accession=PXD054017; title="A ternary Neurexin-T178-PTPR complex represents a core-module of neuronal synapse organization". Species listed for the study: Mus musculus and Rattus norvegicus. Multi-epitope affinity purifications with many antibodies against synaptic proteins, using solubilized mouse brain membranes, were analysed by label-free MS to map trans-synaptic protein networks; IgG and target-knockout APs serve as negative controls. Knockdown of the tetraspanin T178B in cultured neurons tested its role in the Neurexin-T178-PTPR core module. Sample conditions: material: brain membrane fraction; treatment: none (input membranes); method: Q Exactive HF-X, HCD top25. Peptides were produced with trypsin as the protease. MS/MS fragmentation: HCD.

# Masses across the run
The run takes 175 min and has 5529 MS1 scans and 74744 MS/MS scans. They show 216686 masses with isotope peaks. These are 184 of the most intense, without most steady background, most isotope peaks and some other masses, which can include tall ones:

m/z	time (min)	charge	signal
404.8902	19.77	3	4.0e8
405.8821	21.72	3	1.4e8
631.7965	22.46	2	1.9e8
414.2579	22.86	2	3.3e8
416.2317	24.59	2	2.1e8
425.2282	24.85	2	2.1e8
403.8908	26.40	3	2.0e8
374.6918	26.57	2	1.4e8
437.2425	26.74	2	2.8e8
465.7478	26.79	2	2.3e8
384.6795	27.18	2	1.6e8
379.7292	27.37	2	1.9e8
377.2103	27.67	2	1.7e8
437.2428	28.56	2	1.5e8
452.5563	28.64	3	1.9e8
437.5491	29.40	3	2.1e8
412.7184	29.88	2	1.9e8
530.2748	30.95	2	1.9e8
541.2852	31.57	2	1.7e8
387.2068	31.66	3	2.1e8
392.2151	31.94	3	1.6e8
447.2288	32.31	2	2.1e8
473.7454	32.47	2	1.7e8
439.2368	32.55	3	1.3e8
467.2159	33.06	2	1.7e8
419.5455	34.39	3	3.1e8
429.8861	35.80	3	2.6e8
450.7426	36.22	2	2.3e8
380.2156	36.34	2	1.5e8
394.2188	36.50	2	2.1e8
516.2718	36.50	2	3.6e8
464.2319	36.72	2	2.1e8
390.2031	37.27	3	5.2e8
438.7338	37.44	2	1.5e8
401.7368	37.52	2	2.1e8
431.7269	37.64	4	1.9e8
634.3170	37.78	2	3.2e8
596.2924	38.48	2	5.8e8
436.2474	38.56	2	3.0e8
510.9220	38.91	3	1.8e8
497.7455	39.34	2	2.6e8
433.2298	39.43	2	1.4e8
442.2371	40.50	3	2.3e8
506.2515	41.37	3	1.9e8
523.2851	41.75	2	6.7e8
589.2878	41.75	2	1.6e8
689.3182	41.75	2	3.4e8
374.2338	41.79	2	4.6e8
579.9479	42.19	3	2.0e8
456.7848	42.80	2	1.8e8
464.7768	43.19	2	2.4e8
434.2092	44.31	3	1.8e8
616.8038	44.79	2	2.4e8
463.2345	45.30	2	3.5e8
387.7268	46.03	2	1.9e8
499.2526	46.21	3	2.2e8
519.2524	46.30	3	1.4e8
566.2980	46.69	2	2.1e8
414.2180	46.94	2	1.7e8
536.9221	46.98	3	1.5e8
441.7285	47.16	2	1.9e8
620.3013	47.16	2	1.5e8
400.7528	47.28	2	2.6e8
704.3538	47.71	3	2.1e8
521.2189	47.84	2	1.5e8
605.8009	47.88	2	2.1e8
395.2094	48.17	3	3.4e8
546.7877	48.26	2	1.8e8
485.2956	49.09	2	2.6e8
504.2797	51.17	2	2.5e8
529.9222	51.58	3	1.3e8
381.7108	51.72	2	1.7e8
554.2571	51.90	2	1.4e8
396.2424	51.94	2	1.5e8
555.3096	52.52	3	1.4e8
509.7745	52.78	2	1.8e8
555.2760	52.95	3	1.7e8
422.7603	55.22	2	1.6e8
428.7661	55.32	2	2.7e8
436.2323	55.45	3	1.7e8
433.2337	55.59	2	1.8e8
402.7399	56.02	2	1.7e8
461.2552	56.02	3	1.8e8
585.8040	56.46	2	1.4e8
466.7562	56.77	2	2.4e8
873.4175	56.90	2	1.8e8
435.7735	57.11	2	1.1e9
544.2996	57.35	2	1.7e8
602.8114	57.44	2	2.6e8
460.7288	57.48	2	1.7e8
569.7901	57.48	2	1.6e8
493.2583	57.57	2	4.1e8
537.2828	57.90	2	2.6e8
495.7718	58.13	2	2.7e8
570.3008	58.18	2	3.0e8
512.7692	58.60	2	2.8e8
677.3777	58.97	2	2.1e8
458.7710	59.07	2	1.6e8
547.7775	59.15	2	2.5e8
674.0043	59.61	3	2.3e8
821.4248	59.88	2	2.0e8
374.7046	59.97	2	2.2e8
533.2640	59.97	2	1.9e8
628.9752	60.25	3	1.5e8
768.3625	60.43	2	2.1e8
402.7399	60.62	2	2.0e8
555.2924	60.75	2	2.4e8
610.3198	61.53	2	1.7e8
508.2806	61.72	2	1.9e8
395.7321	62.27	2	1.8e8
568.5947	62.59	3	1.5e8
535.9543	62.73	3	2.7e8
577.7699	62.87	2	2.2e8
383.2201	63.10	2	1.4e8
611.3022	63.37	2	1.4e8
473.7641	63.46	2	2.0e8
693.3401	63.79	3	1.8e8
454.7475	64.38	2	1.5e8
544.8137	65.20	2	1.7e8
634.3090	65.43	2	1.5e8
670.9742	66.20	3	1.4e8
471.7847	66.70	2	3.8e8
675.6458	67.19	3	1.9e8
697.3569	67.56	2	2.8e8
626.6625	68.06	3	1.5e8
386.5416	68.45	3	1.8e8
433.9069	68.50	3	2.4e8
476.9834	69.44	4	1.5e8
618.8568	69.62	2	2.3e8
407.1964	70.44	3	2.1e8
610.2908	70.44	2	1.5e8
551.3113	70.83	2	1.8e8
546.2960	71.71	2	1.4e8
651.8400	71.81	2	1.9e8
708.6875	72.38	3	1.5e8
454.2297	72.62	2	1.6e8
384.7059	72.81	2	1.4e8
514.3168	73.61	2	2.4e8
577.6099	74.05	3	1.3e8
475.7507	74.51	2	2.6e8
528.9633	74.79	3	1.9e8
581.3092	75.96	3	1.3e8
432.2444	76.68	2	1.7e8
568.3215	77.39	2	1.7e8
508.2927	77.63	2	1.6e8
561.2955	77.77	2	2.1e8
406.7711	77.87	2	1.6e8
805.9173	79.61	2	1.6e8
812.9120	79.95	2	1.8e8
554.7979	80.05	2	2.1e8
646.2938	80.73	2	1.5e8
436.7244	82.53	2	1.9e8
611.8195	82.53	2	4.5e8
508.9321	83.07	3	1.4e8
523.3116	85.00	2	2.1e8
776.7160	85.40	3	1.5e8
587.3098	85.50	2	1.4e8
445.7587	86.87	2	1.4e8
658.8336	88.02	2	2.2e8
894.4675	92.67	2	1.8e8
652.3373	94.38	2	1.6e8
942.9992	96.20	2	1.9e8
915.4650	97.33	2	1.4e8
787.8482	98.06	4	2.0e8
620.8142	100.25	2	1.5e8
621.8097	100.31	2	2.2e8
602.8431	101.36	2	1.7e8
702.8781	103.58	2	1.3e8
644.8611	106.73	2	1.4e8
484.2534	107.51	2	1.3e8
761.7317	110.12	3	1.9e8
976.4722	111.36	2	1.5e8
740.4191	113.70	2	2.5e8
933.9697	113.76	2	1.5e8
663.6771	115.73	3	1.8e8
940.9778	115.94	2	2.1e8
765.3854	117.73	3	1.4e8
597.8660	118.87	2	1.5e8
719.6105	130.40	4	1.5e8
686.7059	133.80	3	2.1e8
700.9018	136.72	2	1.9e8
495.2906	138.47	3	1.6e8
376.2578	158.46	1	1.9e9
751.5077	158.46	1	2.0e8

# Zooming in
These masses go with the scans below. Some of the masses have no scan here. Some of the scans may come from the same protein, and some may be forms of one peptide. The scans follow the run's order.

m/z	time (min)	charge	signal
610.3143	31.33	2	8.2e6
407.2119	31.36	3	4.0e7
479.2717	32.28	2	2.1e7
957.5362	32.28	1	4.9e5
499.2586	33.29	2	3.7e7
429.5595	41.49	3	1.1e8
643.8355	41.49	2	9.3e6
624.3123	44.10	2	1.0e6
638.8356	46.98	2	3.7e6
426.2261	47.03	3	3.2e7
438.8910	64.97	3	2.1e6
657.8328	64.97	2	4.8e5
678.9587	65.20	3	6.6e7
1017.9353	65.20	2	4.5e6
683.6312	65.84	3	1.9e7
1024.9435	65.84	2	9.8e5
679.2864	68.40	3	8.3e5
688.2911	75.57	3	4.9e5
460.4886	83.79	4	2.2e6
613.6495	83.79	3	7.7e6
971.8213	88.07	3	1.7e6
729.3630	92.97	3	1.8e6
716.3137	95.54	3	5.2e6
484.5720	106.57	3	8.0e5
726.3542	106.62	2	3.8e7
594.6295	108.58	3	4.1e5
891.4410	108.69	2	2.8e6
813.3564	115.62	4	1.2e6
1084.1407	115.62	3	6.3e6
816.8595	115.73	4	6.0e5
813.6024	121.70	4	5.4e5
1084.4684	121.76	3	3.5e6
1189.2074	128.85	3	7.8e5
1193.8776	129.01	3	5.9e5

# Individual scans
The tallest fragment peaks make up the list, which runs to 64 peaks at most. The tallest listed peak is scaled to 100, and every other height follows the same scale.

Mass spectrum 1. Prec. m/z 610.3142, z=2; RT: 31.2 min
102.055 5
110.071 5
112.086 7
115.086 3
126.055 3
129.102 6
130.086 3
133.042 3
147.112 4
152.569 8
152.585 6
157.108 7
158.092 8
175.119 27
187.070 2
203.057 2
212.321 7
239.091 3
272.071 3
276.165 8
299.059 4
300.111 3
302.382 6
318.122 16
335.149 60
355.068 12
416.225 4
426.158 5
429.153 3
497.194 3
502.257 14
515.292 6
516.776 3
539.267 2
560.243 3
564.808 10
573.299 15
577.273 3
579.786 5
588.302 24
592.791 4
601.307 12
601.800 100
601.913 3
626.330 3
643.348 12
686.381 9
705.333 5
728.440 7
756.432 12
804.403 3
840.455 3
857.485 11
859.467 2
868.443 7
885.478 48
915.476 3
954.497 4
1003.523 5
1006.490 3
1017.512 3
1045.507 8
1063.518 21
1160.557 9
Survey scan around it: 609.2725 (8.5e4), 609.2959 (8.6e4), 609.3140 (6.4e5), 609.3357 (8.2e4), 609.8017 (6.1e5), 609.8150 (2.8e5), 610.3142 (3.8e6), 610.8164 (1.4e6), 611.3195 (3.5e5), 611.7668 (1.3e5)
What each peak is:
175.119,y1+ +R
335.149,y2+ +C[Carbamidomethyl]
577.273,y4+ +LE
705.333,y5+ +Q
804.403,y6+ +V
1006.490,y8+ +TT
1063.518,y9+ +G
416.225,b4+
515.292,b5+ +V
643.348,b6+ +Q
756.432,b7+ +L
885.478,b8+ +E
1045.507,b9+ +C[Carbamidomethyl]
157.108,y1-H2O+
158.092,y1-NH3+
318.122,y2-NH3+
560.243,y4-NH3+
626.330,b6-NH3+
868.443,b8-NH3+
728.440,a7+
857.485,a8+
1017.512,a9+
601.307,precursor-H2O++
601.800,precursor-NH3++
102.055,Imm-E
112.086,Imm-R-NH3
133.042,Imm-C(cam)
Candidate: RGTTVQLEC[Carbamidomethyl]R, probability 99%

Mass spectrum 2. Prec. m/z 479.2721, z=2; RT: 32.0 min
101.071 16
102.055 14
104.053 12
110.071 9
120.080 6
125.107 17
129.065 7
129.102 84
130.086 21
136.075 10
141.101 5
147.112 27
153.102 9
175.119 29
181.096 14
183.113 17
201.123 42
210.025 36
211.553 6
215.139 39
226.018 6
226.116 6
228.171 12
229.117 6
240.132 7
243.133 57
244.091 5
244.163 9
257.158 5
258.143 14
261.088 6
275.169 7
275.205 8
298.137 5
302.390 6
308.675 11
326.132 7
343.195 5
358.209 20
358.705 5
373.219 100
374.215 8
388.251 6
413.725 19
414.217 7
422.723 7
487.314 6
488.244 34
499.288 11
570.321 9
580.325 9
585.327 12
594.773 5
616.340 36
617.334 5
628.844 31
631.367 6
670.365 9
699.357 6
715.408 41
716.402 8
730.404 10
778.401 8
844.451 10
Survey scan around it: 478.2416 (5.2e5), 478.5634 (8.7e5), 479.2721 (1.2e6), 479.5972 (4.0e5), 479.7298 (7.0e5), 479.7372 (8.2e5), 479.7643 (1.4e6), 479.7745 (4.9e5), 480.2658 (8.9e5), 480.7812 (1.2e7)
What each peak is:
175.119,y1+ +R
373.219,y3+ +PT
488.244,y4+ +D
616.340,y5+ +K
308.675,y5++
715.408,y6+ +V
358.209,y6++
844.451,y7+ +E
243.133,b2+ +LE
585.327,b5+ +VKD
413.725,y7-H2O++
414.217,y7-NH3++
215.139,a2+
201.123,EV-CO internal
228.171,VK internal
229.117,EV internal
343.195,VKD internal
102.055,Imm-E
358.705,y6++ iso1
374.215,y3+ iso1
617.334,y5+ iso1
716.402,y6+ iso1
Candidate: LEVKDPTR, probability 95%

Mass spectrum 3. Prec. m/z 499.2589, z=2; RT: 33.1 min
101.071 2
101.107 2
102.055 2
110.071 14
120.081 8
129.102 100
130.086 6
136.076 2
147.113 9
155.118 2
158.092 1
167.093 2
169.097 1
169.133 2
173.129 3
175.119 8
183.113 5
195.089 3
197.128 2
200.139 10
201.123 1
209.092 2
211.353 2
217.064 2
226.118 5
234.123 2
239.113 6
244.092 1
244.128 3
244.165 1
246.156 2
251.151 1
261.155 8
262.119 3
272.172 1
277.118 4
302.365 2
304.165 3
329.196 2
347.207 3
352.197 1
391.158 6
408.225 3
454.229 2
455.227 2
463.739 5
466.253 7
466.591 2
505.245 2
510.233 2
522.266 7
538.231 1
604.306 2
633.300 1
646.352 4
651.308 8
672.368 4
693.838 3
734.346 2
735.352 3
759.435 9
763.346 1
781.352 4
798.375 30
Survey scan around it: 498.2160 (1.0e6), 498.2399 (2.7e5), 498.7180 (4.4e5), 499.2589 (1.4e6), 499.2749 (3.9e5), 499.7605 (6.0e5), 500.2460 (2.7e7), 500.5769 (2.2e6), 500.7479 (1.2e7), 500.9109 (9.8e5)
What each peak is:
147.113,y1+ +K
261.155,y2+ +N
408.225,y3+ +F
522.266,y4+ +N
651.308,y5+ +E
798.375,y6+ +F
463.739,y7++ +K
200.139,b2+ +AK
347.207,b3+ +F
129.102,y1-H2O+
130.086,y1-NH3+
244.128,y2-NH3+
633.300,y5-H2O+
781.352,y6-NH3+
455.227,y7-NH3++
183.113,b2-NH3+
329.196,b3-H2O+
391.158,FEN internal
538.231,FENF internal
101.107,Imm-K
102.055,Imm-E
120.081,Imm-F
Candidate: AKFENFNK, probability 98%

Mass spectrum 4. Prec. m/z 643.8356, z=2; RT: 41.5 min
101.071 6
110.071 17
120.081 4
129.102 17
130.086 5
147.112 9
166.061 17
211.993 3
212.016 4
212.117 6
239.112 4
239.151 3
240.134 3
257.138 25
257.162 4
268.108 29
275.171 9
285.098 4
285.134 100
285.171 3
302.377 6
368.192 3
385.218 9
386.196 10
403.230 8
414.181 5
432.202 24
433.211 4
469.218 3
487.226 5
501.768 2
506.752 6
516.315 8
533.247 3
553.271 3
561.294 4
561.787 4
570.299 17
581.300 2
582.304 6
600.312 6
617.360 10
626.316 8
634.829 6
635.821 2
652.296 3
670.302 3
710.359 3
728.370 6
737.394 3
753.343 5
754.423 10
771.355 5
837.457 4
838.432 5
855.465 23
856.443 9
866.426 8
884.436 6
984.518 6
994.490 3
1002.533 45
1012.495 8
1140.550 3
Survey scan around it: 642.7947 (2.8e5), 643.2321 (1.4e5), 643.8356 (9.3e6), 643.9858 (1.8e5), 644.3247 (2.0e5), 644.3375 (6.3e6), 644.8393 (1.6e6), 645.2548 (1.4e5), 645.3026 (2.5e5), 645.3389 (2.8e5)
What each peak is:
147.112,y1+ +K
275.171,y2+ +Q
403.230,y3+ +Q
516.315,y4+ +I
617.360,y5+ +T
754.423,y6+ +H
855.465,y7+ +T
1002.533,y8+ +F
501.768,y8++
570.299,y9++ +H
285.134,b2+ +FH
432.202,b3+ +F
533.247,b4+ +T
670.302,b5+ +H
771.355,b6+ +T
884.436,b7+ +I
1012.495,b8+ +Q
506.752,b8++
1140.550,b9+ +Q
129.102,y1-H2O+
130.086,y1-NH3+
257.162,y2-H2O+
385.218,y3-H2O+
737.394,y6-NH3+
837.457,y7-H2O+
838.432,y7-NH3+
984.518,y8-H2O+
561.294,y9-H2O++
652.296,b5-H2O+
753.343,b6-H2O+
866.426,b7-H2O+
994.490,b8-H2O+
257.138,a2+
856.443,a7+
634.829,precursor-H2O++
239.112,TH internal
487.226,FTHT internal
101.071,Imm-Q
110.071,Imm-H
120.081,Imm-F
433.211,b3+ iso1
561.787,y9-H2O++ iso1
Candidate: FHFTHTIQQK, probability 99%

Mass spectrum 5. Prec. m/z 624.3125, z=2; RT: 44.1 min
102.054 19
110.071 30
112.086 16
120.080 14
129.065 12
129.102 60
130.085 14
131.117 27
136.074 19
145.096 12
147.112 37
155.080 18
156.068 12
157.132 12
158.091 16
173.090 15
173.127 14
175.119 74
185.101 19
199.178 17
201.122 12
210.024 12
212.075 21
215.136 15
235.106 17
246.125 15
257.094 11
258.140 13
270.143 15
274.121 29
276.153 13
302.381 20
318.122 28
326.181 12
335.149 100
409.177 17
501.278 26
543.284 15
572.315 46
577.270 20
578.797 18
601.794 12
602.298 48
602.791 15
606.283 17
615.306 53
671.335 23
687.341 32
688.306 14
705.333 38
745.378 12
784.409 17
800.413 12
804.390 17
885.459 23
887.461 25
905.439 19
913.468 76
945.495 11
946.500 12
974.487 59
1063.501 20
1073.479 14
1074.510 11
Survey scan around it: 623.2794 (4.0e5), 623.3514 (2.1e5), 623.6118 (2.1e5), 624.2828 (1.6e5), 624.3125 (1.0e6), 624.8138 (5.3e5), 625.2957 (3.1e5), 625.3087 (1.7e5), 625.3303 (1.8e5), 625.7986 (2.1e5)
Relative to scan 1, this peptide measures about 28.00 Da heavier. The peaks in common include scan 1's y1+, y2+, y4+, y5+, y6+ and y9+. Moved by the same mass: that scan's b5+ to 543.284, b6+ to 671.335, b8+ to 913.468, b9+ to 1073.479.
What each peak is:
175.119,y1+ +R
335.149,y2+ +C[Carbamidomethyl]
577.270,y4+ +LE
705.333,y5+ +Q
804.390,y6+ +V
905.439,y7+ +T
1063.501,y9+ +GT
185.101,b1+ +[Formyl]-R
543.284,b5+
671.335,b6+ +Q
784.409,b7+ +L
913.468,b8+ +E
1073.479,b9+ +C[Carbamidomethyl]
158.091,y1-NH3+
318.122,y2-NH3+
687.341,y5-H2O+
688.306,y5-NH3+
887.461,y7-H2O+
885.459,a8+
615.306,precursor-H2O++
173.127,TV-CO internal
201.122,TV internal
102.054,Imm-E
112.086,Imm-R-NH3
Candidate: [Formyl]-RGTTVQLEC[Carbamidomethyl]R, probability 85%

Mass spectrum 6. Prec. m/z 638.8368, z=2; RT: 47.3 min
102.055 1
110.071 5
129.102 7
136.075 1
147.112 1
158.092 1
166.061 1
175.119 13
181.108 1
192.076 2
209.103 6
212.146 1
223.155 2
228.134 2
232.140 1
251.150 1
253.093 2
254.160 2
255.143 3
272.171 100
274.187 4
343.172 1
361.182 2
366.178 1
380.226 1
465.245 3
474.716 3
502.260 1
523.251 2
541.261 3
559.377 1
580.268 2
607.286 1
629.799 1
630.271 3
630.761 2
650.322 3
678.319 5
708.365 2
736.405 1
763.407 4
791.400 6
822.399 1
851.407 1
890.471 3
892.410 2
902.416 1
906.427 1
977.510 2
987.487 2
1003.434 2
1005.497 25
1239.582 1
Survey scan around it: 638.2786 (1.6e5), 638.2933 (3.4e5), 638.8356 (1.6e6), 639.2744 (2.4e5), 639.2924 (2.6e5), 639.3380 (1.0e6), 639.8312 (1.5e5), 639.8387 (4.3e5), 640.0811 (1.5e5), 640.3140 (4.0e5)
What each peak is:
175.119,y1+ +R
272.171,y2+ +P
736.405,y6+
541.261,b5+
678.319,b6+ +H
791.400,b7+ +I
890.471,b8+ +V
1005.497,b9+ +D
158.092,y1-NH3+
254.160,y2-H2O+
255.143,y2-NH3+
523.251,b5-H2O+
987.487,b9-H2O+
650.322,a6+
763.407,a7+
977.510,a9+
223.155,HI-CO internal
251.150,HI internal
253.093,DH internal
366.178,DHI internal
465.245,DHIV internal
110.071,Imm-H
Candidate: [Gln->pyro-Glu]-QSVKDHIVDPR, probability 99%

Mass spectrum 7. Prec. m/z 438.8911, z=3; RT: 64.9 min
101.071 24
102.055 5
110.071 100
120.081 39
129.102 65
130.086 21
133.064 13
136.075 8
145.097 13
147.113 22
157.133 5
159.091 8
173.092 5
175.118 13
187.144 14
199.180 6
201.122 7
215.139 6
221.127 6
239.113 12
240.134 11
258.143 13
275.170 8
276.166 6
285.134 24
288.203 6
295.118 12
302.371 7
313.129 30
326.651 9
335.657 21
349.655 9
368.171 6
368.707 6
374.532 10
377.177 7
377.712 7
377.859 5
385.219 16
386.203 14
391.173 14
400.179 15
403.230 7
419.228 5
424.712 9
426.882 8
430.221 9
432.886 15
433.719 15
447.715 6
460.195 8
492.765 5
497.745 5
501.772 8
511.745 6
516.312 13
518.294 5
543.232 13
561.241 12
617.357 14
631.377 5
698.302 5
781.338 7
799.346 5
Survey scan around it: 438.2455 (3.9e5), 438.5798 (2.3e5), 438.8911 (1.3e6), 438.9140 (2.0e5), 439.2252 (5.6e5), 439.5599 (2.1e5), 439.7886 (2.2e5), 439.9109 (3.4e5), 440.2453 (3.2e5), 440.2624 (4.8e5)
Relative to scan 4, this peptide measures about 27.99 Da heavier. Shared peaks include scan 4's y1+, y2+, y3+, y4+, y5+ and y8++. Shifted by that mass: that scan's b2+ to 313.129, b3+ to 460.195, b4+ to 561.241, b5+ to 698.302, b6+ to 799.346.
What each peak is:
147.113,y1+ +K
275.170,y2+ +Q
403.230,y3+ +Q
516.312,y4+ +I
617.357,y5+ +T
377.712,y6++ +H
501.772,y8++ +FT
313.129,b2+ +[Formyl]-FH
460.195,b3+ +F
561.241,b4+ +T
698.302,b5+ +H
349.655,b5++
799.346,b6+ +T
400.179,b6++
129.102,y1-H2O+
130.086,y1-NH3+
258.143,y2-NH3+
385.219,y3-H2O+
386.203,y3-NH3+
368.707,y6-H2O++
419.228,y7-H2O++
492.765,y8-H2O++
295.118,b2-H2O+
543.232,b4-H2O+
781.338,b6-H2O+
391.173,b6-H2O++
447.715,b7-H2O++
511.745,b8-H2O++
285.134,a2+
432.886,precursor-H2O+++
187.144,TI-CO internal
215.139,TI internal
239.113,TH internal
101.071,Imm-Q
110.071,Imm-H
120.081,Imm-F
Candidate: [Formyl]-FHFTHTIQQK, probability 85%

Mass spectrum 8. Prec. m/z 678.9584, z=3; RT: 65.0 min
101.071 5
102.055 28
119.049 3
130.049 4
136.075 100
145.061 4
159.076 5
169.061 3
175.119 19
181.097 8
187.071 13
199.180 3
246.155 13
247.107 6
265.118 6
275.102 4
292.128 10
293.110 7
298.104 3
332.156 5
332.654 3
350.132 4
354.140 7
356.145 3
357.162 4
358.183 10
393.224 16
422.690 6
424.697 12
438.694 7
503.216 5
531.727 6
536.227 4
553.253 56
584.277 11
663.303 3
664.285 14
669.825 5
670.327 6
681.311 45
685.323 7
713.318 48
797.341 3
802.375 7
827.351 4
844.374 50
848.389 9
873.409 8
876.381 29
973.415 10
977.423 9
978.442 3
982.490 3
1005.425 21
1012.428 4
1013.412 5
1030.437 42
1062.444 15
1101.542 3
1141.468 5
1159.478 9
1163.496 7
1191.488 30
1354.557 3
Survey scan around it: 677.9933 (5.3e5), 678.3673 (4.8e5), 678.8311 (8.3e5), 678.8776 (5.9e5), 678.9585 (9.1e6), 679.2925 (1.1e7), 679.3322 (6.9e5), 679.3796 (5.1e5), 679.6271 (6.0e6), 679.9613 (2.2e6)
What each peak is:
175.119,y1+ +R
246.155,y2+ +A
393.224,y3+ +F
553.253,y4+ +C[Carbamidomethyl]
681.311,y5+ +Q
844.374,y6+ +Y
422.690,y6++
973.415,y7+ +E
1030.437,y8+ +G
1159.478,y9+ +E
145.061,b2+ +SG
358.183,b4+ +GR
584.277,b6+ +PE
713.318,b7+ +E
357.162,b7++
876.381,b8+ +Y
438.694,b8++
1005.425,b9+ +E
503.216,b9++
1062.444,b10+ +G
531.727,b10++
1191.488,b11+ +E
1354.557,b12+ +Y
536.227,y4-NH3+
664.285,y5-NH3+
827.351,y6-NH3+
1012.428,y8-H2O+
1013.412,y8-NH3+
1141.468,y9-H2O+
685.323,a7+
848.389,a8+
977.423,a9+
1163.496,a11+
159.076,EG-CO internal
169.061,EG-H2O internal
187.071,EG internal
265.118,EY-CO internal
275.102,EY-H2O internal
292.128,YQ internal
293.110,EY internal
350.132,YEG internal
356.145,PEE internal
101.071,Imm-Q
102.055,Imm-E
136.075,Imm-Y
978.442,a9+ iso1
Candidate: SGGRPEEYEGEYQC[Carbamidomethyl]FAR, probability 99%

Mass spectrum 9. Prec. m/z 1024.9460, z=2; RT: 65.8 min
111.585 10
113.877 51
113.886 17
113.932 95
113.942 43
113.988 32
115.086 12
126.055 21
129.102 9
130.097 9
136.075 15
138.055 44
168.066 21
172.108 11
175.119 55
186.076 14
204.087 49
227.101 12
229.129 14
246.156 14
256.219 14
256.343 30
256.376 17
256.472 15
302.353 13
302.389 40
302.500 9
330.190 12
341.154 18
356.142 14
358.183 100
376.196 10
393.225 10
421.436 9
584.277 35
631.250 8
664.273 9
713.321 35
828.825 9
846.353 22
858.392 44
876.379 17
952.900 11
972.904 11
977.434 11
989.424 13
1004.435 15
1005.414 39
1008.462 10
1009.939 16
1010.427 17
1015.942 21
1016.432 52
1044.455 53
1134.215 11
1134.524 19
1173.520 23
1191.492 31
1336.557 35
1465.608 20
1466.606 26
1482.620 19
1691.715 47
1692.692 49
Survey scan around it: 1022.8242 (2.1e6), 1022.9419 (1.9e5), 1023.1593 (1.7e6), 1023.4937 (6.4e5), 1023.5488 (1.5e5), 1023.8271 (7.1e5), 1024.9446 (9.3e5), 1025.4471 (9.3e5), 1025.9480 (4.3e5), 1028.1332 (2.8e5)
Relative to scan 8, the neutral mass is about 14.02 Da heavier. Shared peaks include scan 8's b6+, b7+, b8+, b9+, b11+, y1+, y2+ and y3+. Moved by the same mass: scan 8's y6+ to 858.392, y8+ to 1044.455.
What each peak is:
175.119,y1+ +R
246.156,y2+ +A
393.225,y3+ +F
858.392,y6+ +YQC[Propionamide]
1044.455,y8+ +GE
1336.557,y10+ +YE
1465.608,y11+ +E
1691.715,y13+ +PE
846.353,y13++
952.900,y15++ +GR
358.183,b4+
584.277,b6+ +PE
713.321,b7+ +E
876.379,b8+ +Y
1005.414,b9+ +E
1191.492,b11+ +GE
1482.620,b13+ +YQ
828.825,b14++ +C[Propionamide]
229.129,y2-NH3+
376.196,y3-NH3+
972.904,y16-NH3++
341.154,b4-NH3+
330.190,a4+
977.434,a9+
1015.942,precursor-H2O++
1016.432,precursor-NH3++
227.101,PE internal
356.142,PEE internal
136.075,Imm-Y
1466.606,y11+ iso1
1692.692,y13+ iso1
Candidate: SGGRPEEYEGEYQC[Propionamide]FAR, probability 90%

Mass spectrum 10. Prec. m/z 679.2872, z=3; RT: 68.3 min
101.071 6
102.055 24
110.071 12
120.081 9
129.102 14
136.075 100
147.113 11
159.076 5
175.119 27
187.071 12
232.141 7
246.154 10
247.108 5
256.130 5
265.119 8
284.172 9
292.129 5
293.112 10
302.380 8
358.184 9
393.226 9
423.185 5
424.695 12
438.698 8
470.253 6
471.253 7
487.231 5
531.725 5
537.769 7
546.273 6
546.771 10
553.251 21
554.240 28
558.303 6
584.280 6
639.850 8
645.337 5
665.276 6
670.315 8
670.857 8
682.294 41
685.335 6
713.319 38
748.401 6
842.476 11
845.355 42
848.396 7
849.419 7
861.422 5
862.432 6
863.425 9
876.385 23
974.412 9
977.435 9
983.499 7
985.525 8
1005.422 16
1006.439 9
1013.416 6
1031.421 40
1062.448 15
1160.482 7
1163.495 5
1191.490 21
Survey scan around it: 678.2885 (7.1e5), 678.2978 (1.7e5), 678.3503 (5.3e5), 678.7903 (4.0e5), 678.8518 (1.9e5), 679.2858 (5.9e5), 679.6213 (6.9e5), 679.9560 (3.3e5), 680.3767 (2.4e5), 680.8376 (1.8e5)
Against scan 8, this peptide measures about 0.99 Da heavier. Recurring here: scan 8's b9+, b10+, b10++, b11+, y1+, y2+, y3+ and y4+. Shifted by that mass, divided by the ion's charge: that scan's y5+ to 682.294, y6+ to 845.355, y6++ to 423.185, y7+ to 974.412, y8+ to 1031.421.
What each peak is:
175.119,y1+ +R
246.154,y2+ +A
393.226,y3+ +F
553.251,y4+ +C[Carbamidomethyl]
682.294,y5+ +Q[Deamidated]
845.355,y6+ +Y
423.185,y6++
974.412,y7+ +E
1031.421,y8+ +G
1160.482,y9+ +E
358.184,b4+
584.280,b6+ +PE
713.319,b7+ +E
876.385,b8+ +Y
438.698,b8++
1005.422,b9+ +E
1062.448,b10+ +G
531.725,b10++
1191.490,b11+ +E
665.276,y5-NH3+
1013.416,y8-H2O+
685.335,a7+
848.396,a8+
977.435,a9+
1163.495,a11+
159.076,EG-CO internal
187.071,EG internal
265.119,EY-CO internal
293.112,EY internal
102.055,Imm-E
120.081,Imm-F
136.075,Imm-Y
1006.439,b9+ iso1
Candidate: SGGRPEEYEGEYQ[Deamidated]C[Carbamidomethyl]FAR, probability 98%

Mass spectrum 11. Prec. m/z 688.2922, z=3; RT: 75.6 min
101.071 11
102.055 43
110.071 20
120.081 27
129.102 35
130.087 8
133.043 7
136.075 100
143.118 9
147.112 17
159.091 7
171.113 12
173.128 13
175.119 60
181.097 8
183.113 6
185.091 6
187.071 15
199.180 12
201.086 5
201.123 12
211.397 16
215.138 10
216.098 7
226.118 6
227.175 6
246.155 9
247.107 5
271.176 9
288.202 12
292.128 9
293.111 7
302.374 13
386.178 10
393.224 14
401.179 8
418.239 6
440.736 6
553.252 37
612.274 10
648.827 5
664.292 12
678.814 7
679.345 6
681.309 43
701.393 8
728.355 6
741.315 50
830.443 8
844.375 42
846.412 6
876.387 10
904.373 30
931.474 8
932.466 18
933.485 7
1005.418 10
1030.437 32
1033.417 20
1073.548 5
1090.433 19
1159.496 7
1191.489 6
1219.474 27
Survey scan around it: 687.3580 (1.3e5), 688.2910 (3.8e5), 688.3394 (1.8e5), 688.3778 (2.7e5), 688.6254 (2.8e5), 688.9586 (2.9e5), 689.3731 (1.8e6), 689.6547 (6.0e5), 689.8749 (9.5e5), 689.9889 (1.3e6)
What each peak is:
175.119,y1+ +R
246.155,y2+ +A
393.224,y3+ +F
553.252,y4+ +C[Carbamidomethyl]
681.309,y5+ +Q
844.375,y6+ +Y
1030.437,y8+ +GE
1159.496,y9+ +E
386.178,b4+
612.274,b6+ +PE
741.315,b7+ +E
904.373,b8+ +Y
1033.417,b9+ +E
1090.433,b10+ +G
1219.474,b11+ +E
664.292,y5-NH3+
876.387,a8+
1005.418,a9+
1191.489,a11+
187.071,EG internal
292.128,YQ internal
293.111,EY internal
101.071,Imm-Q
102.055,Imm-E
120.081,Imm-F
133.043,Imm-C(cam)
136.075,Imm-Y
Candidate: S[Formyl]GGRPEEYEGEYQC[Carbamidomethyl]FAR, probability 40% / [Formyl]-SGGRPEEYEGEYQC[Carbamidomethyl]FAR, probability 35%

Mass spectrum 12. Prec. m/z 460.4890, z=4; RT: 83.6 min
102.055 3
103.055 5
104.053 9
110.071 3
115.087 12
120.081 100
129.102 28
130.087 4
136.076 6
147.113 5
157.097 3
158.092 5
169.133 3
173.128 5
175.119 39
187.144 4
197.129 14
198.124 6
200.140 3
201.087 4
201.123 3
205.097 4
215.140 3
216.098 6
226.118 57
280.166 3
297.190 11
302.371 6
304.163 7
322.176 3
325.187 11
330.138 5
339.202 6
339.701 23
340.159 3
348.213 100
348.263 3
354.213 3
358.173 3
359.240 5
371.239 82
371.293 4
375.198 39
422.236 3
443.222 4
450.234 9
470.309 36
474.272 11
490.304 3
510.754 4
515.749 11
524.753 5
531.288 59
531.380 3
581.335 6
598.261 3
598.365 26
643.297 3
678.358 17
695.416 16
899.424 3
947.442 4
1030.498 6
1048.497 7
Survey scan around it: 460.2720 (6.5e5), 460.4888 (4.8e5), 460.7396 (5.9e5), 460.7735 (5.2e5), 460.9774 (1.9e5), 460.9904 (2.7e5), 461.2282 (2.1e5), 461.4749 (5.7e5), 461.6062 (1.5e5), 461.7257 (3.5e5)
What each peak is:
175.119,y1+ +R
304.163,y2+ +E
375.198,y3+ +A
474.272,y4+ +V
531.288,y5+ +G
678.358,y6+ +F
130.087,b3+++ +MKK
947.442,b8+
1048.497,b9+ +T
524.753,b9++
158.092,y1-NH3+
358.173,y3-NH3+
1030.498,b9-H2O+
515.749,b9-H2O++
102.055,Imm-E
104.053,Imm-M
120.081,Imm-F
Candidate: MKKEDDSLTIFGVAER, probability 99%

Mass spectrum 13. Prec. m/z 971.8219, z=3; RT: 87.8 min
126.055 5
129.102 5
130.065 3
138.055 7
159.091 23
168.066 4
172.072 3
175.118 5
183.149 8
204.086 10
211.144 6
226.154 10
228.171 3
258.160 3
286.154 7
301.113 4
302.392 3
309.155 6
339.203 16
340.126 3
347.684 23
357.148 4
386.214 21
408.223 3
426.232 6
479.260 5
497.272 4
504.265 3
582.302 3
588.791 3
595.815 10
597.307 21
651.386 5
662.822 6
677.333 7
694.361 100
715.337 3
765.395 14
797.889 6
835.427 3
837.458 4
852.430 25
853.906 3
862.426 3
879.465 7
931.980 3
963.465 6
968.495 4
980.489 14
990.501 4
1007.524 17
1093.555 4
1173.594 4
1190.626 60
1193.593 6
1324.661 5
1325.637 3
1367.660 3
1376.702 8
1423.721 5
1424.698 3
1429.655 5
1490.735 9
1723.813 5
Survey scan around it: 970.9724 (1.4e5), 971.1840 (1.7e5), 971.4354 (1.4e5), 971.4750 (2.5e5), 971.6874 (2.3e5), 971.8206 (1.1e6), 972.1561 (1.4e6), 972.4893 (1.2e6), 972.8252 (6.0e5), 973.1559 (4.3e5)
What each peak is:
175.118,y1+ +R
386.214,y3+ +PN
597.307,y5+ +PN
694.361,y6+ +P
347.684,y6++
765.395,y7+ +A
852.430,y8+ +S
980.489,y9+ +Q
1093.555,y10+ +L
1190.626,y11+ +P
595.815,y11++
1376.702,y13+ +GE
1490.735,y14+ +N
357.148,b4+
582.302,b6+ +PK
879.465,b9+ +PTV
1007.524,b10+ +Q
504.265,b10++
1193.593,b11+ +W
1324.661,b12+ +M
662.822,b12++
1423.721,b13+ +V
797.889,b15++ +NG
1723.813,b16+ +E
862.426,b16++
677.333,y6-NH3+
963.465,y9-NH3+
1173.594,y11-NH3+
340.126,b4-NH3+
990.501,b10-NH3+
588.791,b11-NH3++
853.906,b16-NH3++
172.072,NG internal
183.149,PL-CO internal
211.144,PL internal
226.154,PK internal
301.113,NGE internal
309.155,PPN internal
339.203,PLQ internal
426.232,PTVQ internal
497.272,PLQSA internal
651.386,PKPTVQ internal
159.091,Imm-W
Candidate: ANGNPKPTVQWMVNGEPLQSAPPNPNR, probability 99%

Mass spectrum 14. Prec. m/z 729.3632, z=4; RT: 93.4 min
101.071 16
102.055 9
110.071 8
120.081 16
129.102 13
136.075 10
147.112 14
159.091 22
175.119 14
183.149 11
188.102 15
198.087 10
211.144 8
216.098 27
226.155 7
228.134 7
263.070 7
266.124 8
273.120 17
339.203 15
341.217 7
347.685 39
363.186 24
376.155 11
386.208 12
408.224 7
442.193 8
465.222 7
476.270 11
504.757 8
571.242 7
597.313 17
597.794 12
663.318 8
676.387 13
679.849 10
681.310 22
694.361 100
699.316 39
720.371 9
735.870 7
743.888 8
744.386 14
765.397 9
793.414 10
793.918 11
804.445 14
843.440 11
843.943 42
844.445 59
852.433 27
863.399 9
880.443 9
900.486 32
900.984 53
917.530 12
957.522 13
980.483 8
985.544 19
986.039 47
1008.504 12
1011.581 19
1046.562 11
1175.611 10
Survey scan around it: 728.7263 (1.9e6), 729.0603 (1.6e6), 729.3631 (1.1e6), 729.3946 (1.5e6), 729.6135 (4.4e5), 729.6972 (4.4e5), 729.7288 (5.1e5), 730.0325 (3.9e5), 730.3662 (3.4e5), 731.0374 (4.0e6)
Relative to scan 13, the neutral mass is about 0.98 Da heavier. Recurring here: scan 13's y1+, y3+, y5+, y6+, y6++, y7+, y8+ and y9+. Shifted by that mass, divided by the ion's charge: that scan's b9+ to 880.443, b10+ to 1008.504, b10++ to 504.757, b12++ to 663.318.
What each peak is:
175.119,y1+ +R
386.208,y3+ +PN
597.313,y5+ +PN
694.361,y6+ +P
347.685,y6++
765.397,y7+ +A
852.433,y8+ +S
980.483,y9+ +Q
880.443,b9+
1008.504,b10+ +Q
504.757,b10++
597.794,b11++ +W
663.318,b12++ +M
679.849,y13-H2O++
216.098,a3+
339.203,PLQ internal
101.071,Imm-Q
102.055,Imm-E
159.091,Imm-W
Candidate: AN[Deamidated]GNPKPTVQWMVNGEPLQSAPPNPNR, probability 75% / ANGN[Deamidated]PKPTVQWMVNGEPLQSAPPNPNR, probability 5%

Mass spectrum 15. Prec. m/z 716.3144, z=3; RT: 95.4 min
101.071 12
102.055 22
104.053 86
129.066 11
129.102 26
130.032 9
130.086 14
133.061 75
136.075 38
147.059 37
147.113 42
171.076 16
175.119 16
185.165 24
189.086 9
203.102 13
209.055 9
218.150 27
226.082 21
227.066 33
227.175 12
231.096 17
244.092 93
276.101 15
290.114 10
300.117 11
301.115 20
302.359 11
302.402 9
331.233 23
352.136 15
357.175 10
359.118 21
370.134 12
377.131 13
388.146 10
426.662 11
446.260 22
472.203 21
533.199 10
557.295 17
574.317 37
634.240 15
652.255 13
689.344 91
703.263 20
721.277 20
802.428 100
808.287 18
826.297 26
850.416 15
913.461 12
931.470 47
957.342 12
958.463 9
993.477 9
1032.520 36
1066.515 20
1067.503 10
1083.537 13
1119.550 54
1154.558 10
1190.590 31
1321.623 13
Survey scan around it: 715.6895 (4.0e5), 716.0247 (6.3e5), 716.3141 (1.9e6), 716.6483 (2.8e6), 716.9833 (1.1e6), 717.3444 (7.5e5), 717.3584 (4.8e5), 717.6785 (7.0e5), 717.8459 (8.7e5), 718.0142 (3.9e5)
What each peak is: nothing assigned
Candidate: no reliable match

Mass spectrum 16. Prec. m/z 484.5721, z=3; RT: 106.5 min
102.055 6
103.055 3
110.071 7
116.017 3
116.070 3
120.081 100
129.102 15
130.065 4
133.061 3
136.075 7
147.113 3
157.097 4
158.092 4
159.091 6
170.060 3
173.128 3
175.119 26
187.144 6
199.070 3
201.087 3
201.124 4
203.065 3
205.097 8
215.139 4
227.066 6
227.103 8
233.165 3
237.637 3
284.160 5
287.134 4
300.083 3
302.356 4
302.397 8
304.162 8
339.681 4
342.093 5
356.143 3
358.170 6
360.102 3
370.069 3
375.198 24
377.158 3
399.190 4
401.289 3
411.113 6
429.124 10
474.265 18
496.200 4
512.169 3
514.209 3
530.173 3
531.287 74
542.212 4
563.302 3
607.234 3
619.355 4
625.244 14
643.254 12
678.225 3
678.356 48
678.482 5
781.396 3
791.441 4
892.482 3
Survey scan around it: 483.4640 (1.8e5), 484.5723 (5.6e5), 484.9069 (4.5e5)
Compared with scan 12, the neutral mass is about 387.23 Da lighter. The peaks in common include that scan's y1+, y2+, y3+, y4+, y5+ and y6+.
What each peak is:
175.119,y1+ +R
304.162,y2+ +E
375.198,y3+ +A
474.265,y4+ +V
237.637,y4++
531.287,y5+ +G
678.356,y6+ +F
339.681,y6++
791.441,y7+ +I
892.482,y8+ +T
360.102,b3+ +EDD
158.092,y1-NH3+
287.134,y2-NH3+
358.170,y3-NH3+
227.066,b2-H2O+
342.093,b3-H2O+
429.124,b4-H2O+
542.212,b5-H2O+
643.254,b6-H2O+
102.055,a1+
129.102,GV-CO internal
157.097,GV internal
173.128,SL-CO internal
187.144,LT-CO internal
201.087,AE internal
201.124,SL internal
203.065,DS internal
205.097,FG internal
215.139,LT internal
120.081,Imm-F
Candidate: EDDSLTIFGVAER, probability 99%

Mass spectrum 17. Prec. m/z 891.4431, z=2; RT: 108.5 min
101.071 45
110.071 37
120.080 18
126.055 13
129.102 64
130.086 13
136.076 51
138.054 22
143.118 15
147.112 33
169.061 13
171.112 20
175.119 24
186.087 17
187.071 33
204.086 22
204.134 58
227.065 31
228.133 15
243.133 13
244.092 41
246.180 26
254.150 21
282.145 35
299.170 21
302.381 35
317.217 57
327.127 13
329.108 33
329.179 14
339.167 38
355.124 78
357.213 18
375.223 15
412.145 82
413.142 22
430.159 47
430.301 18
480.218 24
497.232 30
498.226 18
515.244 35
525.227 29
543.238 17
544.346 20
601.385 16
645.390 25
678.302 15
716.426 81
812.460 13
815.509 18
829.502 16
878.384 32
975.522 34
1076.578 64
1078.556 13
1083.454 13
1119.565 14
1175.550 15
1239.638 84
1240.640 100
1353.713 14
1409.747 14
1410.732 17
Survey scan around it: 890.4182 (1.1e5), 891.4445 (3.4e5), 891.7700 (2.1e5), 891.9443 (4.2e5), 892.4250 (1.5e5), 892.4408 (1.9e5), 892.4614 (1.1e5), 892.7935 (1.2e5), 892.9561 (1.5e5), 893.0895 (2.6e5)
What each peak is:
147.112,y1+ +K
204.134,y2+ +G
317.217,y3+ +L
430.301,y4+ +I
544.346,y5+ +N
645.390,y6+ +T
716.426,y7+ +A
815.509,y8+ +V
975.522,y9+ +C[Carbamidomethyl]
1076.578,y10+ +T
1239.638,y11+ +Y
1409.747,y13+ +GI
430.159,b4+
543.238,b5+ +I
129.102,y1-H2O+
130.086,y1-NH3+
227.065,b2-H2O+
355.124,b3-H2O+
412.145,b4-H2O+
525.227,b5-H2O+
515.244,a5+
143.118,GI-CO internal
171.112,GI internal
186.087,QG internal
228.133,NI internal
244.092,DQ internal
299.170,QGI internal
329.179,TNI internal
101.071,Imm-Q
136.076,Imm-Y
413.142,b4-H2O+ iso1
1240.640,y11+ iso1
1410.732,y13+ iso1
Candidate: EDQGIYTC[Carbamidomethyl]VATNILGK, probability 99%

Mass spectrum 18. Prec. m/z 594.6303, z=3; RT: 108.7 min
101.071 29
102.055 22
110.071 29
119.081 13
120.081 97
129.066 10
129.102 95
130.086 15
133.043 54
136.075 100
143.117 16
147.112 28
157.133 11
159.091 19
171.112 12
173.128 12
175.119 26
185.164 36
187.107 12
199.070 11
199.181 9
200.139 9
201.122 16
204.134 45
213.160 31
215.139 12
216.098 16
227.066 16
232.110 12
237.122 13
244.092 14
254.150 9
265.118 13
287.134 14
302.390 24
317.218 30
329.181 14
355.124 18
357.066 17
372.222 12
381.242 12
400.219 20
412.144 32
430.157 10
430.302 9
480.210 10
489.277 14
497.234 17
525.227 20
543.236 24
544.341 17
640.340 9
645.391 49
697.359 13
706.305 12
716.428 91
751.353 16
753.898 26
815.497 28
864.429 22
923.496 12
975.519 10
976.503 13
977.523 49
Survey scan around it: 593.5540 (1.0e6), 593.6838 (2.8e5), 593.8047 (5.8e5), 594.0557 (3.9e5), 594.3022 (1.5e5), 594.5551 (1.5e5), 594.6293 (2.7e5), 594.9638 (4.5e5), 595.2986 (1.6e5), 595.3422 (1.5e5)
The same neutral mass as scan 17, at another charge and at about the same time. Recurring here: scan 17's y2+, y3+, y4+, y5+, y6+, y7+, y8+ and y9+.
What each peak is:
147.112,y1+ +K
204.134,y2+ +G
317.218,y3+ +L
430.302,y4+ +I
544.341,y5+ +N
645.391,y6+ +T
716.428,y7+ +A
815.497,y8+ +V
975.519,y9+ +C[Carbamidomethyl]
430.157,b4+
543.236,b5+ +I
706.305,b6+ +Y
129.102,y1-H2O+
130.086,y1-NH3+
187.107,y2-NH3+
227.066,b2-H2O+
355.124,b3-H2O+
412.144,b4-H2O+
525.227,b5-H2O+
102.055,a1+
287.134,ATN internal
329.181,TNI internal
400.219,ATNI internal
101.071,Imm-Q
133.043,Imm-C(cam)
136.075,Imm-Y
Candidate: EDQGIYTC[Carbamidomethyl]VATNILGK, probability 99%

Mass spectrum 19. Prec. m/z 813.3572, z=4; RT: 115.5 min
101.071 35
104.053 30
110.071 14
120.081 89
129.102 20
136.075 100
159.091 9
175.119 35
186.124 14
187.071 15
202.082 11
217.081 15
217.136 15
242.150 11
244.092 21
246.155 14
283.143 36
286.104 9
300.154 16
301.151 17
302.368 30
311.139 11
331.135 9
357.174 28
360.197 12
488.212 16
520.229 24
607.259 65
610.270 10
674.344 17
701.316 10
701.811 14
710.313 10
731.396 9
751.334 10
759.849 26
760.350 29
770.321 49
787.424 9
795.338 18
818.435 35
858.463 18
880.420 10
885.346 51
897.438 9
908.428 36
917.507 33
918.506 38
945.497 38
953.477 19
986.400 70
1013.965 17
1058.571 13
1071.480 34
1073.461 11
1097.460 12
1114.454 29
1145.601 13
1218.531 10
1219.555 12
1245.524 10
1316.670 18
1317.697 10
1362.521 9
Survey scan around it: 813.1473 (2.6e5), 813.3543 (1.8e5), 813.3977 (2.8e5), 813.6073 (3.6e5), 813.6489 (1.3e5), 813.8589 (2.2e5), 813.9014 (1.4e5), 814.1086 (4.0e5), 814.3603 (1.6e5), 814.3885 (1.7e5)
What each peak is:
175.119,y1+ +R
246.155,y2+ +A
360.197,y3+ +N
520.229,y4+ +C[Carbamidomethyl]
607.259,y5+ +S
770.321,y6+ +Y
885.346,y7+ +D
986.400,y8+ +T
1114.454,y9+ +Q
795.338,b8+
908.428,b9+ +L
1071.480,b10+ +Y
710.313,b13++ +FSN
759.849,b14++ +V
701.316,b13-H2O++
701.811,b13-NH3++
751.334,b14-NH3++
880.420,a9+
202.082,SN internal
217.081,TD internal
242.150,LQ internal
244.092,QD internal
283.143,SNV-H2O internal
301.151,SNV internal
357.174,LQD internal
488.212,MLQD internal
101.071,Imm-Q
104.053,Imm-M
110.071,Imm-H
120.081,Imm-F
136.075,Imm-Y
760.350,b14++ iso1
Candidate: VSQGHNGDLYFSNVMLQDMQTDYSC[Carbamidomethyl]NAR, probability 99%
Another precursor seems to contribute: FYGNSLSAILEGEAR (2+, m/z 813.91): b2+ 311.139, y6+ 674.344, y7+ 787.424, y8+ 858.463, y9+ 945.497, b9+ 953.477, y10+ 1058.571, y11+ 1145.601, y13+ 1316.670

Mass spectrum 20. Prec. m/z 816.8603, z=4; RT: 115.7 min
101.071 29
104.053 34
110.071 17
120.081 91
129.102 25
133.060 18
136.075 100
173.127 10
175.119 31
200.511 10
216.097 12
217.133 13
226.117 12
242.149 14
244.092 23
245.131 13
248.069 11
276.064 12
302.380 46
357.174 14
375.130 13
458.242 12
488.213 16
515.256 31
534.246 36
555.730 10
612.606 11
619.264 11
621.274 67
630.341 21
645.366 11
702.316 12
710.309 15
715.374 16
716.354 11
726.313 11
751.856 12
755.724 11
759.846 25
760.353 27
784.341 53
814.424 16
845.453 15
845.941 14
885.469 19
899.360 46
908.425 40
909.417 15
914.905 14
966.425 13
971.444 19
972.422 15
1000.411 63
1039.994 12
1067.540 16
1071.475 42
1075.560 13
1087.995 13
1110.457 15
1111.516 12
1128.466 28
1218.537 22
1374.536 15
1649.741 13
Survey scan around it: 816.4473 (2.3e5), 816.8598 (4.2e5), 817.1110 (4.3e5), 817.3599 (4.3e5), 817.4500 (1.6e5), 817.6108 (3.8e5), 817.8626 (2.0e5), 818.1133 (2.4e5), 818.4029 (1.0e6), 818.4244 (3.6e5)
Against scan 19, this peptide measures about 14.01 Da heavier. Recurring here: that scan's b9+, b10+, b13++, b14++ and y1+. Shifted by that mass: scan 19's y4+ to 534.246, y5+ to 621.274, y6+ to 784.341, y7+ to 899.360, y8+ to 1000.411.
What each peak is:
175.119,y1+ +R
534.246,y4+ +C[Propionamide]NA
621.274,y5+ +S
784.341,y6+ +Y
899.360,y7+ +D
1000.411,y8+ +T
1128.466,y9+ +Q
1374.536,y11+ +DM
908.425,b9+
1071.475,b10+ +Y
1218.537,b11+ +F
710.309,b13++ +SN
759.846,b14++ +V
1649.741,b15+ +M
1110.457,y9-H2O+
555.730,y9-H2O++
914.905,y15-NH3++
216.097,SQ internal
217.133,ML-CO internal
242.149,LQ internal
244.092,QD internal
245.131,ML internal
357.174,LQD internal
375.130,QDM internal
458.242,NVML internal
488.213,MLQD internal
101.071,Imm-Q
104.053,Imm-M
110.071,Imm-H
120.081,Imm-F
136.075,Imm-Y
760.353,b14++ iso1
909.417,b9+ iso1
Candidate: VSQGHNGDLYFSNVMLQDMQTDYSC[Propionamide]NAR, probability 70%

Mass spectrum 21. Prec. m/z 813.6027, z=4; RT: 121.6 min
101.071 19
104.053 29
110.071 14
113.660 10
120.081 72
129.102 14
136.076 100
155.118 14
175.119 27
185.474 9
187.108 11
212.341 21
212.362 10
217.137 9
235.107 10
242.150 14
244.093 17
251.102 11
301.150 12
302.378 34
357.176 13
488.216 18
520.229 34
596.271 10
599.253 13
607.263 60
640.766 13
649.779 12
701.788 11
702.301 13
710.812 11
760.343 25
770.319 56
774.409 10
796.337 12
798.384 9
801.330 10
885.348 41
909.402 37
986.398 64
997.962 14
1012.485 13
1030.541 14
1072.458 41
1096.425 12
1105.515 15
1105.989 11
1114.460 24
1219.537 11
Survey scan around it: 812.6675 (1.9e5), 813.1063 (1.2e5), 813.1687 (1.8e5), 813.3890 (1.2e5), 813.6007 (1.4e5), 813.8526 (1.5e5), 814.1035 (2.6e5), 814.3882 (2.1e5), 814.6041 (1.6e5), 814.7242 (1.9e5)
Against scan 19, this peptide measures about 0.98 Da heavier. Shared peaks include that scan's y1+, y4+, y5+, y6+, y7+, y8+ and y9+. Moved by the same mass, divided by the ion's charge: that scan's b9+ to 909.402, b10+ to 1072.458, b13++ to 710.812, b14++ to 760.343.
What each peak is:
175.119,y1+ +R
520.229,y4+ +C[Carbamidomethyl]NA
607.263,y5+ +S
770.319,y6+ +Y
885.348,y7+ +D
986.398,y8+ +T
1114.460,y9+ +Q
801.330,y13++
187.108,b2+ +VS
909.402,b9+
1072.458,b10+ +Y
1219.537,b11+ +F
710.812,b13++ +SN
760.343,b14++ +V
702.301,b13-NH3++
235.107,FS internal
242.150,LQ internal
244.093,QD internal
251.102,YS internal
301.150,SNV internal
357.176,LQD internal
488.216,MLQD internal
101.071,Imm-Q
104.053,Imm-M
110.071,Imm-H
120.081,Imm-F
136.076,Imm-Y
Candidate: VSQGHN[Deamidated]GDLYFSNVMLQDMQTDYSC[Carbamidomethyl]NAR, probability 90% / VSQ[Deamidated]GHNGDLYFSNVMLQDMQTDYSC[Carbamidomethyl]NAR, probability 5%

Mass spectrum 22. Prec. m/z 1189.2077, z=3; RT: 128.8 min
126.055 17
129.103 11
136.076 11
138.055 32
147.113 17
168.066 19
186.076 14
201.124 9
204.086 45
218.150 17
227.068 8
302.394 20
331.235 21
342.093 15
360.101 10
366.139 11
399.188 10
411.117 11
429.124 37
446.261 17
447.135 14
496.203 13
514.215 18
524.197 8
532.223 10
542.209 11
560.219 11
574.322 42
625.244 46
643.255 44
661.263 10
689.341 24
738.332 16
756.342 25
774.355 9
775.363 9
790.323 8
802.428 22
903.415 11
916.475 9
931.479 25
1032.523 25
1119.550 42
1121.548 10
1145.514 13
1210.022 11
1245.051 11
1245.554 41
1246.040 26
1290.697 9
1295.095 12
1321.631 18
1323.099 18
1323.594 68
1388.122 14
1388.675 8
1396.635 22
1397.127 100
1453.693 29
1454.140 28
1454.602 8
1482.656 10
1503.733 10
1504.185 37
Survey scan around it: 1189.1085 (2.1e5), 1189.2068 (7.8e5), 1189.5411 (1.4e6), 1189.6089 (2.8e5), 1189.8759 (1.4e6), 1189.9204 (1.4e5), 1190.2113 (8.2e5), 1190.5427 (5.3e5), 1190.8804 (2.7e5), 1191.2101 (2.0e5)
What each peak is:
147.113,y1+ +K
218.150,y2+ +A
331.235,y3+ +L
446.261,y4+ +D
574.322,y5+ +Q
689.341,y6+ +D
802.428,y7+ +L
931.479,y8+ +E
1032.523,y9+ +T
1119.550,y10+ +S
1321.631,y12+ +MA
1245.051,y22++
1323.099,y24++ +GV
1396.635,y25++ +F
360.101,b3+ +EDD
447.135,b4+ +S
560.219,b5+ +L
661.263,b6+ +T
774.355,b7+ +I
129.103,y1-H2O+
201.124,y2-NH3+
1388.122,y25-NH3++
227.068,b2-H2O+
342.093,b3-H2O+
429.124,b4-H2O+
542.209,b5-H2O+
643.255,b6-H2O+
756.342,b7-H2O+
903.415,b8-H2O+
532.223,a5+
136.076,Imm-Y
Candidate: EDDSLTIFGVAERDQGSYTC[Carbamidomethyl]MASTELDQDLAK, probability 99%

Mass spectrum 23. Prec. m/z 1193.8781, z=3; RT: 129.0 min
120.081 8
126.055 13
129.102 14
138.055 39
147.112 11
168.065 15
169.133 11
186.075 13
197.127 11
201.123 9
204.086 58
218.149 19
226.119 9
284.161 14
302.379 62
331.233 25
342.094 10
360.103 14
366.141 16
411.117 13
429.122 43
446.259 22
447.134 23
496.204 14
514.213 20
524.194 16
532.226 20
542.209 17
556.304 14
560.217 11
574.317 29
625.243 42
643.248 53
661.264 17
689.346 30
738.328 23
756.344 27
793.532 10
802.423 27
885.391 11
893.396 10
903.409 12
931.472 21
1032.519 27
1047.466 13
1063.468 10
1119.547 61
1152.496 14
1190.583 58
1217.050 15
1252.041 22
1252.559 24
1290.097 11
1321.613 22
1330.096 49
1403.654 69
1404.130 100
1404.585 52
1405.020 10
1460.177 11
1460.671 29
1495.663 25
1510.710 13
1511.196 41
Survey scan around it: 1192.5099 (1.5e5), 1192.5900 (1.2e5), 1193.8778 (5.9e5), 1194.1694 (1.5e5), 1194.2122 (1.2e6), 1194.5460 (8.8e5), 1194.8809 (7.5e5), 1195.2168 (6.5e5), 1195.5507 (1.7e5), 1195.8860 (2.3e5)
Against scan 22, the neutral mass is about 14.01 Da heavier. The peaks in common include that scan's y4+, y5+, y6+, y7+, y8+, y9+, y10+ and y12+. Shifted by that mass, divided by the ion's charge: that scan's y22++ to 1252.041, y24++ to 1330.096.
What each peak is:
147.112,y1+ +K
218.149,y2+ +A
331.233,y3+ +L
446.259,y4+ +D
574.317,y5+ +Q
689.346,y6+ +D
802.423,y7+ +L
931.472,y8+ +E
1032.519,y9+ +T
1119.547,y10+ +S
1190.583,y11+ +A
1321.613,y12+ +M
1495.663,y13+ +C[Propionamide]
1252.041,y22++
1330.096,y24++ +GV
1460.177,y26++ +IF
1510.710,y27++ +T
360.103,b3+ +EDD
447.134,b4+ +S
560.217,b5+ +L
661.264,b6+ +T
129.102,y1-H2O+
201.123,y2-NH3+
556.304,y5-H2O+
342.094,b3-H2O+
429.122,b4-H2O+
542.209,b5-H2O+
643.248,b6-H2O+
756.344,b7-H2O+
903.409,b8-H2O+
532.226,a5+
120.081,Imm-F
1252.559,y22++ iso1
1460.671,y26++ iso1
1511.196,y27++ iso1
Candidate: EDDSLTIFGVAERDQGSYTC[Propionamide]MASTELDQDLAK, probability 75%

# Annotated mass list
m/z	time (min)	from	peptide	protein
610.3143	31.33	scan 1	RGTTVQLEC[Carbamidomethyl]R	Nfasc
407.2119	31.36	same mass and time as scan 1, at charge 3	RGTTVQLEC[Carbamidomethyl]R	Nfasc
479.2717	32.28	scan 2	LEVKDPTR	Nfasc
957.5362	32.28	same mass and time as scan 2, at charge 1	LEVKDPTR	Nfasc
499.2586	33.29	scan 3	AKFENFNK	Nfasc
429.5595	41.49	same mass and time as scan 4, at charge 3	FHFTHTIQQK	Nfasc
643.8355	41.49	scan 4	FHFTHTIQQK	Nfasc
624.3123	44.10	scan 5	[Formyl]-RGTTVQLEC[Carbamidomethyl]R	Nfasc
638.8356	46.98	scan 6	[Gln->pyro-Glu]-QSVKDHIVDPR	Nfasc
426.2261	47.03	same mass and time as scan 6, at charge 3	[Gln->pyro-Glu]-QSVKDHIVDPR	Nfasc
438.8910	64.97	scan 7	[Formyl]-FHFTHTIQQK	Nfasc
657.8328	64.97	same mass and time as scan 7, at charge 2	[Formyl]-FHFTHTIQQK	Nfasc
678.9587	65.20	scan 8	SGGRPEEYEGEYQC[Carbamidomethyl]FAR	Nfasc
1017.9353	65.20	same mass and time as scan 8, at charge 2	SGGRPEEYEGEYQC[Carbamidomethyl]FAR	Nfasc
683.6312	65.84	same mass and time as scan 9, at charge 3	SGGRPEEYEGEYQC[Propionamide]FAR	Nfasc
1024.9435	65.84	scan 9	SGGRPEEYEGEYQC[Propionamide]FAR	Nfasc
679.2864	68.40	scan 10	SGGRPEEYEGEYQ[Deamidated]C[Carbamidomethyl]FAR	Nfasc
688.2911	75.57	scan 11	S[Formyl]GGRPEEYEGEYQC[Carbamidomethyl]FAR (only a guess)	Nfasc, if the peptide is right
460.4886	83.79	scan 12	MKKEDDSLTIFGVAER	Nfasc
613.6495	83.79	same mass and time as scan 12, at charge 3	MKKEDDSLTIFGVAER	Nfasc
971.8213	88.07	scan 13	ANGNPKPTVQWMVNGEPLQSAPPNPNR	Nfasc
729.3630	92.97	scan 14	AN[Deamidated]GNPKPTVQWMVNGEPLQSAPPNPNR (site uncertain)	Nfasc
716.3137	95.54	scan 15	not assigned	-
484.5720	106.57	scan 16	EDDSLTIFGVAER	Nfasc
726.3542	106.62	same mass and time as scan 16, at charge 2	EDDSLTIFGVAER	Nfasc
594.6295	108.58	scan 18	EDQGIYTC[Carbamidomethyl]VATNILGK	Nfasc
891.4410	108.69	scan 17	EDQGIYTC[Carbamidomethyl]VATNILGK	Nfasc
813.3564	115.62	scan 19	VSQGHNGDLYFSNVMLQDMQTDYSC[Carbamidomethyl]NAR	Nfasc
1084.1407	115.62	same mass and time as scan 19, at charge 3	VSQGHNGDLYFSNVMLQDMQTDYSC[Carbamidomethyl]NAR	Nfasc
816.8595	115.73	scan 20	VSQGHNGDLYFSNVMLQDMQTDYSC[Propionamide]NAR (uncertain)	Nfasc, if the peptide is right
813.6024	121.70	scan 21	VSQGHN[Deamidated]GDLYFSNVMLQDMQTDYSC[Carbamidomethyl]NAR (site uncertain)	Nfasc
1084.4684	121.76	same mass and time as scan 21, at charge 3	VSQGHN[Deamidated]GDLYFSNVMLQDMQTDYSC[Carbamidomethyl]NAR (site uncertain)	Nfasc
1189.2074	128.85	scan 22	EDDSLTIFGVAERDQGSYTC[Carbamidomethyl]MASTELDQDLAK	Nfasc
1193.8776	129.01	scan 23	EDDSLTIFGVAERDQGSYTC[Propionamide]MASTELDQDLAK (uncertain)	Nfasc, if the peptide is right

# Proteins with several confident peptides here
- Scans 1, 2, 3, 4, 5, 6, 7, 8, 9, 10, 12, 13, 14, 16, 17, 18, 19, 21 and 22: 12 peptides of Neurofascin (Nfasc, Q810U3). These scans cover residues 46-56, 105-121, 189-226, 292-299, 360-386, 494-509, 516-523, 535-544 and 570-604 of its 1240 residues. Scans 11, 20 and 23 may belong here too.